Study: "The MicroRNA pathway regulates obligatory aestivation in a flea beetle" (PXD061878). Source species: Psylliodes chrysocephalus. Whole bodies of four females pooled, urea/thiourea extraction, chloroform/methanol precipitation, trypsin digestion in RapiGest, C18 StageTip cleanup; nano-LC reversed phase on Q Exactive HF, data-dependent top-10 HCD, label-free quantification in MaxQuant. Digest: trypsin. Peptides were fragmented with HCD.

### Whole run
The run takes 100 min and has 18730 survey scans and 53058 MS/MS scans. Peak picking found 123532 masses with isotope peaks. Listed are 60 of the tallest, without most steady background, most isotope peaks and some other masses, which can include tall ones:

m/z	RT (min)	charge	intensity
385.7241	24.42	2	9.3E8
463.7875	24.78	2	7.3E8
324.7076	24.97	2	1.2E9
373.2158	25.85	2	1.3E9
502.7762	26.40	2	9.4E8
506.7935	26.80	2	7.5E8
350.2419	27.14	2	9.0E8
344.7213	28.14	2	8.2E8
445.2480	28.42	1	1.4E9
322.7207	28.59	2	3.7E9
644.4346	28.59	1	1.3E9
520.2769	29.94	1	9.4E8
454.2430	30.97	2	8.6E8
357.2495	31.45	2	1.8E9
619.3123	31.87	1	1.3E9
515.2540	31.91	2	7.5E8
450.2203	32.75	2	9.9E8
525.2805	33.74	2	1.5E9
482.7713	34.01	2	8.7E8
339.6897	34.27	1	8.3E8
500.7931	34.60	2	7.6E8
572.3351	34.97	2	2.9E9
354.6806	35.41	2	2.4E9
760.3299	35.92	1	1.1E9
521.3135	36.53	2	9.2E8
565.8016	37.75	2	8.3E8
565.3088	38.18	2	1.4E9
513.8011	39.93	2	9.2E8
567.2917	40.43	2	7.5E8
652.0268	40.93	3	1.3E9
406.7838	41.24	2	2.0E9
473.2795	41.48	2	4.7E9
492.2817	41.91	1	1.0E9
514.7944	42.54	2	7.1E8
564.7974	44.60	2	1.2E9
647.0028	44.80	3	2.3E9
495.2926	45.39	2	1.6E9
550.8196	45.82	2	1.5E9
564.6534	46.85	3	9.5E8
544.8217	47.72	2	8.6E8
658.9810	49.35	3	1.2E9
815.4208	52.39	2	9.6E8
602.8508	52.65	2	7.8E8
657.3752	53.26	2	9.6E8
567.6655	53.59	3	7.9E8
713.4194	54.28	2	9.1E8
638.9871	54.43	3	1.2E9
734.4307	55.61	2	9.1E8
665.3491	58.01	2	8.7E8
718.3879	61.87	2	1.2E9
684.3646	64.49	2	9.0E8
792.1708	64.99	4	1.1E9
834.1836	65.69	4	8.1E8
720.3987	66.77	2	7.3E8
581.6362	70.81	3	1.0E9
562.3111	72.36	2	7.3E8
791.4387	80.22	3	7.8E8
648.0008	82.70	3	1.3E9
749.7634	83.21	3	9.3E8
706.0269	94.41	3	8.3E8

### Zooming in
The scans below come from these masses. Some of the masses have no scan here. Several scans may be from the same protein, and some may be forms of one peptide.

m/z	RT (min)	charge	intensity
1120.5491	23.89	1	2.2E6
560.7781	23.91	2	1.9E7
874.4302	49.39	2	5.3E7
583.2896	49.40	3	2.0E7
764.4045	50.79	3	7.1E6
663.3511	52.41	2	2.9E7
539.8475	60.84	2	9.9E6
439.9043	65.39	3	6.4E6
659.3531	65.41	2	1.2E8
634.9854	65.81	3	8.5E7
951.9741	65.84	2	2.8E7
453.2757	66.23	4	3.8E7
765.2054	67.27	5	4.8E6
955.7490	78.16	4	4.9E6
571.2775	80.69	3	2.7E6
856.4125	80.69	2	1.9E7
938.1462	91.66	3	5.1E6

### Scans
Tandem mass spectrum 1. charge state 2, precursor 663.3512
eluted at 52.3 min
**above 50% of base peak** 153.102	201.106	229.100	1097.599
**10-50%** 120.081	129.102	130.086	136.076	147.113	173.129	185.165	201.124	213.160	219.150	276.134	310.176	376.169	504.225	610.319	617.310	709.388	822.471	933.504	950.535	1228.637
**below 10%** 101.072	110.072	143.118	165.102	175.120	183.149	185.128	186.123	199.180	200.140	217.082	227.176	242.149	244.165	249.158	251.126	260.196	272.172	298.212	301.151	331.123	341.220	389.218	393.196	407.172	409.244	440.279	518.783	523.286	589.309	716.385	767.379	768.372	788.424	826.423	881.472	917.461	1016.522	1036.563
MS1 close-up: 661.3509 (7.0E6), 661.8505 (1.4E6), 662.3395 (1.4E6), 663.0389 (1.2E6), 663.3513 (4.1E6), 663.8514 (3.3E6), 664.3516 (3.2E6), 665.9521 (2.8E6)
Fragment annotation:
y1: 147.113
y2: 310.176
y3: 409.244
y4: 523.286
y5: 610.319
y6: 709.388
y7: 822.471
y8: 950.535
y9: 1097.599
y10: 1228.637
b2: 229.100
b3: 376.169
b4: 504.225
b5: 617.310
b6: 716.385
b8: 917.461
b9: 1016.522
y1-H2O: 129.102
y1-NH3: 130.086
y8-NH3: 933.504
a2: 201.106
int LV-CO: 185.165
int LV: 213.160
int QL: 242.149
int FQ: 276.134
int VSN: 301.151
int QLV: 341.220
int FQL: 389.218
int MFQ: 407.172
Q immonium: 101.072
F immonium: 120.081
Y immonium: 136.076
Interpretation: PMFQLVSNVYK - confident, 99%

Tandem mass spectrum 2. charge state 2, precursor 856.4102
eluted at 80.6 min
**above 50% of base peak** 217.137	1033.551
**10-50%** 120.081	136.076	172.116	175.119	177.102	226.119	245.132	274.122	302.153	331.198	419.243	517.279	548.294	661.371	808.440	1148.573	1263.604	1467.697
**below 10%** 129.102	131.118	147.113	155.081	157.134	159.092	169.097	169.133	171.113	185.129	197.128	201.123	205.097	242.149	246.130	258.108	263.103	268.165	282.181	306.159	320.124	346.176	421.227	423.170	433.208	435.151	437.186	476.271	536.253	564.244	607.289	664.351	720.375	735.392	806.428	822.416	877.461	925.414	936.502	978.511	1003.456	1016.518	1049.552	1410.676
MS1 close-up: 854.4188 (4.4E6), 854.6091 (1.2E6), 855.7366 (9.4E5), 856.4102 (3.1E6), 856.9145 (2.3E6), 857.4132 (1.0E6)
Fragment annotation:
y1: 175.119
y2: 306.159
y3: 419.243
y5: 661.371
y6: 808.440
y7: 936.502
y8: 1033.551
y8^2+: 517.279
y9: 1148.573
y10: 1263.604
y11: 1410.676
y12: 1467.697
b2: 245.132
b3: 302.153
b5: 564.244
y8-NH3: 1016.518
a2: 217.137
a5: 536.253
int LG: 171.113
int GF-CO: 177.102
int GF: 205.097
int PQ: 226.119
int FD: 263.103
int GFD: 320.124
int LGFD: 433.208
int GFDD: 435.151
F immonium: 120.081
Interpretation: MLGFDDPQFIELMR - confident, 99%

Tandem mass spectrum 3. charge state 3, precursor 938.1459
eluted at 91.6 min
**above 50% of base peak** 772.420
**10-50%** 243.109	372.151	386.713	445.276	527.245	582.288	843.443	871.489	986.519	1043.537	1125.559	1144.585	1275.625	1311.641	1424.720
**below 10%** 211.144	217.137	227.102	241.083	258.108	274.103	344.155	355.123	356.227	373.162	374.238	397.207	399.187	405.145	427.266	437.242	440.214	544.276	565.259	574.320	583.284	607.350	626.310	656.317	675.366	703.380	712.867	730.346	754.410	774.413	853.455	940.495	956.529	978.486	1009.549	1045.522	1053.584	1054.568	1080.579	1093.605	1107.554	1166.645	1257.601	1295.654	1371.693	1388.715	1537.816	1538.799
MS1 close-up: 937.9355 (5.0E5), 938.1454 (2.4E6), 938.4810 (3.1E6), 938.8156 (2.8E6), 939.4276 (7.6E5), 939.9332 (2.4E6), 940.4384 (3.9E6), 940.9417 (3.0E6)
Fragment annotation:
y3: 374.238
y4: 445.276
y5: 574.320
y6: 675.366
y7: 772.420
y7^2+: 386.713
y8: 871.489
y9: 986.519
y10: 1043.537
y11: 1144.585
y12: 1275.625
y13: 1388.715
b3: 243.109
b4: 372.151
b6: 582.288
b10: 978.486
b11: 1125.559
b12: 1311.641
b13: 1424.720
b14: 1537.816
y3-H2O: 356.227
y4-H2O: 427.266
y7-H2O: 754.410
y13-NH3: 1371.693
b4-NH3: 355.123
b6-NH3: 565.259
b11-H2O: 1107.554
a4: 344.155
int PL: 211.144
int EP: 227.102
int QE: 258.108
int TGD: 274.103
int LPEG: 397.207
int PTEA: 399.187
int MTGD: 405.145
int EPLP: 437.242
int PTEAQ: 527.245
int PEGLF: 544.276
int PTEAQV: 626.310
Interpretation: GGQEPLPEGLFWLLMTGDVPTEAQVK - confident, 99%

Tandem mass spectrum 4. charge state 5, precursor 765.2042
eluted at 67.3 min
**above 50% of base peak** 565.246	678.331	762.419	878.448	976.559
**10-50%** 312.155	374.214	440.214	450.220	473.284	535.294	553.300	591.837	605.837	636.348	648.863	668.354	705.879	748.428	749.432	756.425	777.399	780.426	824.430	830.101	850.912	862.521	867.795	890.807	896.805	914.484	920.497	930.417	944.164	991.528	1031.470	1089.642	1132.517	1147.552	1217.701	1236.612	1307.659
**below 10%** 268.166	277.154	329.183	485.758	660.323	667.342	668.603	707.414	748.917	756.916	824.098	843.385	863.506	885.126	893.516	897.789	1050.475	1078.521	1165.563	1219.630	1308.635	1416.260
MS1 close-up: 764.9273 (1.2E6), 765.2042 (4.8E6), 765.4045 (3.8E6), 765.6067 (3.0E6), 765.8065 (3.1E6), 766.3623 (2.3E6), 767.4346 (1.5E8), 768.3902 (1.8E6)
Fragment annotation:
y4: 450.220
y5: 565.246
y6: 678.331
y7: 777.399
y8: 878.448
y9: 991.528
b9^2+: 485.758
b10^2+: 535.294
b11^2+: 591.837
b12^2+: 648.863
b13^2+: 705.879
b14^2+: 762.419
b23^3+: 830.101
b24^3+: 867.795
b25^3+: 896.805
b27^3+: 944.164
y6-H2O: 660.323
int SQL: 329.183
Interpretation: AELPSHVVHVLNNLPTSVHPMSQLSAAITVLN[Deamidated]SESK at M+1 - likely, 65%

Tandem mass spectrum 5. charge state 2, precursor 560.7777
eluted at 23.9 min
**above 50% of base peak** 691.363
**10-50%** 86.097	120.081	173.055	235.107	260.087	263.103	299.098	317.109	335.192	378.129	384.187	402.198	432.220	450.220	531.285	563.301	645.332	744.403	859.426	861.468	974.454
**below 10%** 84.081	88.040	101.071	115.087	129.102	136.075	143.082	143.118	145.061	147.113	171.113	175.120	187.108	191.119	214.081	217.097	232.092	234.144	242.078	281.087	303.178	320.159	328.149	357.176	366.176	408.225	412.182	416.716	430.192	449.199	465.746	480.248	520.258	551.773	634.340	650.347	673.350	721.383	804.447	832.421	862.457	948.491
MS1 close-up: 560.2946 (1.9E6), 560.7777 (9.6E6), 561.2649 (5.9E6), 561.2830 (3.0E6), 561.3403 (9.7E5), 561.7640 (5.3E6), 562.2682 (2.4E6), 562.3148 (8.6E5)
Fragment annotation:
y1: 147.113
y2: 234.144
y3: 335.192
y4: 450.220
y5: 563.301
y6: 634.340
y7: 691.363
y8: 804.447
y9: 861.468
y10: 948.491
b2: 173.055
b3: 260.087
b4: 317.109
b5: 430.192
y1-H2O: 129.102
y7-H2O: 673.350
y10-H2O^2+: 465.746
b3-H2O: 242.078
b4-H2O: 299.098
b5-H2O: 412.182
a1: 88.040
a2: 145.061
a3: 232.092
a5: 402.198
parent-H2O^2+: 551.773
int GI-CO: 143.118
int GI: 171.113
int GAID: 357.176
K-NH3 immonium: 84.081
L/I immonium: 86.097
Interpretation: DGSGIGAIDTSK - confident, 99%
Looks chimeric with: FDDVNVEGAR [z=2] - y1 175.120, b2 263.103, y3 303.178, b3 378.129, y4 432.220, y5 531.285, y6 645.332, y7 744.403, y8 859.426, y9 974.454

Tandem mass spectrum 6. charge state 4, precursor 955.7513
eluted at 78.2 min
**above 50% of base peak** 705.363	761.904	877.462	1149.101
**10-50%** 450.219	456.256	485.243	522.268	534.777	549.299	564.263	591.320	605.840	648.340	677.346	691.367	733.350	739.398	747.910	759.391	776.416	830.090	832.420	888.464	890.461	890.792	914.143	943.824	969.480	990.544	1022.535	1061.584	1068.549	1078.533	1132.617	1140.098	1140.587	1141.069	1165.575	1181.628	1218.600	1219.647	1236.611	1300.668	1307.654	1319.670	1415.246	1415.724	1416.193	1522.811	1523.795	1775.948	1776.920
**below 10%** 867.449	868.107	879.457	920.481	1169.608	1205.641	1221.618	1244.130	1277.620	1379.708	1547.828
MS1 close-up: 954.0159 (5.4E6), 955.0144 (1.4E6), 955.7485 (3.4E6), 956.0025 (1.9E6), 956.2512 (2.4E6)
Fragment annotation:
y4: 450.219
y5: 564.263
y6: 677.346
y7: 776.416
y8: 877.462
y9: 990.544
y10: 1061.584
y11: 1132.617
y12: 1219.647
y15: 1547.828
y17: 1775.948
y17^2+: 888.464
y22^2+: 1149.101
y23^2+: 1205.641
y25^2+: 1319.670
y33^3+: 1169.608
b23^3+: 830.090
b26^3+: 920.481
b27^2+: 1415.724
b29^2+: 1522.811
y7-NH3: 759.391
y17-H2O^2+: 879.457
y22-H2O^2+: 1140.098
y22-NH3^2+: 1140.587
int PTSVH: 522.268
Interpretation: AELPSHVVHVLNNLPTSVHPMSQLSAAITVLNSESK - probable, 90%

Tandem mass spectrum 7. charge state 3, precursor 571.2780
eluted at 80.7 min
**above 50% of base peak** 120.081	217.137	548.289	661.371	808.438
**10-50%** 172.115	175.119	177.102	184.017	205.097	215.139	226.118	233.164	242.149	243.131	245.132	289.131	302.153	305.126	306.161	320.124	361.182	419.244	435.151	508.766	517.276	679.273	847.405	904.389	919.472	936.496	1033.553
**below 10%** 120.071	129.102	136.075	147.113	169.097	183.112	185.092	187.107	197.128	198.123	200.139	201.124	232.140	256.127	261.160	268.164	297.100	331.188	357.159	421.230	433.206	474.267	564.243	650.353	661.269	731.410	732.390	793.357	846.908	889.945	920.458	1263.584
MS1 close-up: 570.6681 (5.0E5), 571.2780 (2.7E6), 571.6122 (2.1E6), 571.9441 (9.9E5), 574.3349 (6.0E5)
Same neutral mass as scan 2, in a different charge state and at about the same time. The peaks in common include scan 2's y2, y3, y5, y6, y7, y8, y8^2+ and y10.
Fragment annotation:
y1: 175.119
y2: 306.161
y3: 419.244
y4: 548.289
y5: 661.371
y5^2+: 331.188
y6: 808.438
y7: 936.496
y8: 1033.553
y8^2+: 517.276
y10: 1263.584
b2: 245.132
b3: 302.153
b5: 564.243
b6: 679.273
b8: 904.389
y2-NH3: 289.131
y7-NH3: 919.472
y8-NH3^2+: 508.766
b6-H2O: 661.269
a2: 217.137
int GF-CO: 177.102
int PQ-CO: 198.123
int GF: 205.097
int PQ: 226.118
int FI-CO: 233.164
int FI: 261.160
int GFD: 320.124
int LGFD: 433.206
int GFDD: 435.151
F immonium: 120.081
Interpretation: MLGFDDPQFIELMR - confident, 99%

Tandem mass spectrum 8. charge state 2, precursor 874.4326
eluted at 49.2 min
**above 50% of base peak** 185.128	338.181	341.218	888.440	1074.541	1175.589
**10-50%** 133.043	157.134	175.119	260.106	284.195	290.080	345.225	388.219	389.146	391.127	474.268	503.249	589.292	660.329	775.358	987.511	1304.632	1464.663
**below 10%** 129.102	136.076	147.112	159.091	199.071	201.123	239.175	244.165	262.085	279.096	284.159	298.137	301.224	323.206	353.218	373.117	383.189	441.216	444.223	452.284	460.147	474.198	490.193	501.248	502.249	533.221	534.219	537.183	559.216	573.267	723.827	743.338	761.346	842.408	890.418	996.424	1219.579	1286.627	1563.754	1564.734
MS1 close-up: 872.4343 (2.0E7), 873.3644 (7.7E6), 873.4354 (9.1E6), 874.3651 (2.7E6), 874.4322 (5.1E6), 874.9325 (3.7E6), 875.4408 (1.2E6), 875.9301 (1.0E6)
Fragment annotation:
y1: 175.119
y3: 345.225
y4: 474.268
y5: 589.292
y6: 660.329
y7: 775.358
y8: 888.440
y9: 987.511
y10: 1074.541
y11: 1175.589
y12: 1304.632
y13: 1464.663
b2: 185.128
b3: 284.195
b4: 444.223
b5: 573.267
b7: 761.346
y12-H2O: 1286.627
y13-H2O^2+: 723.827
b7-H2O: 743.338
b8-H2O: 842.408
a2: 157.134
int VC[Carbamidomethyl]: 260.106
int C[Carbamidomethyl]E-CO: 262.085
int C[Carbamidomethyl]E: 290.080
int C[Carbamidomethyl]ET-H2O: 373.117
int VC[Carbamidomethyl]E: 389.146
int C[Carbamidomethyl]ET: 391.127
int VC[Carbamidomethyl]ET: 490.193
C(cam) immonium: 133.043
Interpretation: ALVC[Carbamidomethyl]ETSVLDADEGIR - confident, 99%

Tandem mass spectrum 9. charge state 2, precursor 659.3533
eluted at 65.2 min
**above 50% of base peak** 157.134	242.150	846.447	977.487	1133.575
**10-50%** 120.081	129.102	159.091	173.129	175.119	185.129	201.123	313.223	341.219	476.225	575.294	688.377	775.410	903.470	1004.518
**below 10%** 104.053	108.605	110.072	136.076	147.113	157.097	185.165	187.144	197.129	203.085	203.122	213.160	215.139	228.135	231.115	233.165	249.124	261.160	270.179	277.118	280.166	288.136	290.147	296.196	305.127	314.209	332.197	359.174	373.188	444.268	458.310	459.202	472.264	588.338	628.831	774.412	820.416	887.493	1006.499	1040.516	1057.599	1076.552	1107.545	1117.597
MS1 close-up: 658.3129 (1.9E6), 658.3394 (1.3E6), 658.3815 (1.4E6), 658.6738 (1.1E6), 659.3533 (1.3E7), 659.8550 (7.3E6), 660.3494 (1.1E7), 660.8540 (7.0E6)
Fragment annotation:
y1: 175.119
y2: 290.147
y3: 476.225
y4: 575.294
y5: 688.377
y6: 775.410
y7: 846.447
y8: 977.487
y9: 1076.552
y10: 1133.575
b2: 185.129
b3: 242.150
b4: 341.219
y3-NH3: 459.202
a2: 157.134
a4: 313.223
int GV-CO: 129.102
int GV: 157.097
int SL-CO: 173.129
int SL: 201.123
int MA: 203.085
int VM-CO: 203.122
int VM: 231.115
int LGV: 270.179
int GVM: 288.136
int GVMA: 359.174
M immonium: 104.053
W immonium: 159.091
Interpretation: ALGVMASLVWDR - confident, 99%
Looks chimeric with: IVTWMQSWIR [z=2] - b2 213.160, b3 314.209, y6 820.416, y7 1006.499, y8 1107.545

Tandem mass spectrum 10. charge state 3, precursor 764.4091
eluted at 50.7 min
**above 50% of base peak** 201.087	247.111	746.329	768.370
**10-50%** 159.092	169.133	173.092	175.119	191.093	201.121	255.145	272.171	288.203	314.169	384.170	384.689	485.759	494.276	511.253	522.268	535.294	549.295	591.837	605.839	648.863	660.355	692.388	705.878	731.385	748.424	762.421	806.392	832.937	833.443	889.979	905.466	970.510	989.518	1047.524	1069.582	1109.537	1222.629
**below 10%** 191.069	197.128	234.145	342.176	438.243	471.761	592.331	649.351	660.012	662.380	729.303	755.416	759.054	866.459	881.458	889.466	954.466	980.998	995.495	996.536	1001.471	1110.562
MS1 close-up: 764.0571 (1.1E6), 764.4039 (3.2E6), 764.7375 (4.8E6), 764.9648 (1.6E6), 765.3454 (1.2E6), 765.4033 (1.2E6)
Fragment annotation:
y2: 247.111
y3: 384.170
y7: 768.370
y7^2+: 384.689
y8: 881.458
y9: 995.495
y10: 1109.537
y11: 1222.629
y18^2+: 989.518
y18^3+: 660.012
b2: 201.087
b3: 314.169
b8: 833.443
b9: 970.510
b9^2+: 485.759
b10: 1069.582
b10^2+: 535.294
b11^2+: 591.837
b12^2+: 648.863
b13^2+: 705.878
b14^2+: 762.421
y18-NH3^2+: 980.998
a2: 173.092
int LNN: 342.176
int PTSVH: 522.268
Interpretation: AELPSHVVHVLNNLPTSVHPM - probable, 90%

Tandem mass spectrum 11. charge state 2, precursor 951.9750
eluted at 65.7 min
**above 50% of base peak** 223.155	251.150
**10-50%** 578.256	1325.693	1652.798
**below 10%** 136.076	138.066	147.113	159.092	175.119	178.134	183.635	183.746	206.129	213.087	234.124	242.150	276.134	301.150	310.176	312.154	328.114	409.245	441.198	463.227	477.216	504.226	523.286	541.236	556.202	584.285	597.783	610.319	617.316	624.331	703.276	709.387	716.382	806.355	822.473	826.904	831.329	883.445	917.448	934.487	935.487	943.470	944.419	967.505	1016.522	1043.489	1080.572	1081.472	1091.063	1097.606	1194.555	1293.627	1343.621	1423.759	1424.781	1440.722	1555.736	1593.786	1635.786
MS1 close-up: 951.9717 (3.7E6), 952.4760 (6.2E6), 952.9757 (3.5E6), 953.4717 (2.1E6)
Relative to scan 1, the neutral mass is about 577.25 Da heavier. Recurring here: that scan's y1, y2, y3, y4, y5, y6, y7 and y9. Shifted by that mass: that scan's b2 to 806.355 (b7 here), b4 to 1081.472 (b9 here), b5 to 1194.555 (b10 here), b6 to 1293.627 (b11 here), b9 to 1593.786 (b14 here).
Fragment annotation:
y1: 147.113
y2: 310.176
y3: 409.245
y4: 523.286
y5: 610.319
y6: 709.387
y7: 822.473
y9: 1097.606
y11: 1325.693
y12: 1440.722
y13: 1555.736
y14: 1652.798
y14^2+: 826.904
y15^2+: 883.445
b2: 251.150
b4: 463.227
b5: 578.256
b7: 806.355
b8^2+: 477.216
b9: 1081.472
b9^2+: 541.236
b10: 1194.555
b10^2+: 597.783
b11: 1293.627
b14: 1593.786
y9-NH3: 1080.572
y14-NH3: 1635.786
a2: 223.155
parent-NH3^2+: 943.470
int PD: 213.087
int QL: 242.150
int FQ: 276.134
int VSN: 301.150
int PDD: 328.114
int LPDD: 441.198
int PMFQ: 504.226
int PMFQL: 617.316
int PDDPMF: 703.276
int PMFQLV: 716.382
Y immonium: 136.076
Interpretation: HLPDDPMFQLVSNVYK - confident, 99%

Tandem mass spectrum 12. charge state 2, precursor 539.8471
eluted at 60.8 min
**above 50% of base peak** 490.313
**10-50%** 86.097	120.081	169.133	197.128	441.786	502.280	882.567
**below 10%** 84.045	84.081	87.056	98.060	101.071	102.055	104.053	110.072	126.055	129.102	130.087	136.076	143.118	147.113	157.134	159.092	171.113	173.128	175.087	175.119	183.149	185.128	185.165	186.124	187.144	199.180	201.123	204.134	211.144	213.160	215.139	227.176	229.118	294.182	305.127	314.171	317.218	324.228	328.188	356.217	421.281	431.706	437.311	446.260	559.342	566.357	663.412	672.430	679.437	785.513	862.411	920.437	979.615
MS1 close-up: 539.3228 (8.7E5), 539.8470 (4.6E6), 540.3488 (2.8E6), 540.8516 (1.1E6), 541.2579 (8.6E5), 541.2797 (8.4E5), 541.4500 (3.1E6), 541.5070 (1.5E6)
Fragment annotation:
y1: 147.113
y2: 204.134
y3: 317.218
y4: 446.260
y5: 559.342
y6: 672.430
y7: 785.513
y8: 882.567
y8^2+: 441.786
y9: 979.615
y9^2+: 490.313
b2: 197.128
b3: 294.182
y1-H2O: 129.102
y1-NH3: 130.087
y2-H2O: 186.124
a2: 169.133
int LG-CO: 143.118
int LG: 171.113
int PI-CO: 183.149
int IL-CO: 199.180
int PI: 211.144
int IL: 227.176
int PIL: 324.228
int LLE: 356.217
int PPIL: 421.281
int PILL: 437.311
int PILLE: 566.357
int PPILLE: 663.412
int PILLEL: 679.437
E-H2O immonium: 84.045
K-NH3 immonium: 84.081
L/I immonium: 86.097
E immonium: 102.055
Interpretation: VPPILLELGK - confident, 99%

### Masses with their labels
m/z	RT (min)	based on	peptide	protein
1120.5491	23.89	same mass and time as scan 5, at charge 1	DGSGIGAIDTSK	Citrate synthase (A0A9P0CYN4)
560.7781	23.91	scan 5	DGSGIGAIDTSK	Citrate synthase (A0A9P0CYN4)
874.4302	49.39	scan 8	ALVC[Carbamidomethyl]ETSVLDADEGIR	Citrate synthase (A0A9P0CYN4)
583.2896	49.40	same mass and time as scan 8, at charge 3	ALVC[Carbamidomethyl]ETSVLDADEGIR	Citrate synthase (A0A9P0CYN4)
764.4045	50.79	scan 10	AELPSHVVHVLNNLPTSVHPM	Citrate synthase (A0A9P0CYN4)
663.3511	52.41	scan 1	PMFQLVSNVYK	Citrate synthase (A0A9P0CYN4)
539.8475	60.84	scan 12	VPPILLELGK	Citrate synthase (A0A9P0CYN4)
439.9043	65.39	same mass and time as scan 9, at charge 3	ALGVMASLVWDR	Citrate synthase (A0A9P0CYN4)
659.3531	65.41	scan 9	ALGVMASLVWDR	Citrate synthase (A0A9P0CYN4)
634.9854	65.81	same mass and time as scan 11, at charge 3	HLPDDPMFQLVSNVYK	Citrate synthase (A0A9P0CYN4)
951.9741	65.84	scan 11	HLPDDPMFQLVSNVYK	Citrate synthase (A0A9P0CYN4)
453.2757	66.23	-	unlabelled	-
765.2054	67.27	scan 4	AELPSHVVHVLNNLPTSVHPMSQLSAAITVLN[Deamidated]SESK at M+1 (uncertain)	Citrate synthase (A0A9P0CYN4), if the peptide is right
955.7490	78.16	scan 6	AELPSHVVHVLNNLPTSVHPMSQLSAAITVLNSESK	Citrate synthase (A0A9P0CYN4)
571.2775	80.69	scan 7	MLGFDDPQFIELMR	Citrate synthase (A0A9P0CYN4)
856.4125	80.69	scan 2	MLGFDDPQFIELMR	Citrate synthase (A0A9P0CYN4)
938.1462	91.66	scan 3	GGQEPLPEGLFWLLMTGDVPTEAQVK	Citrate synthase (A0A9P0CYN4)

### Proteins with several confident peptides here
- Scans 1, 2, 3, 5, 6, 7, 8, 9, 10, 11 and 12: 10 peptides of Citrate synthase (PSYICH_LOCUS8557, A0A9P0CYN4). These scans cover residues 80-95, 113-138, 148-183, 226-237, 246-259, 370-385, 387-396 and 432-443 of its 467 residues. Scan 4 may belong here too.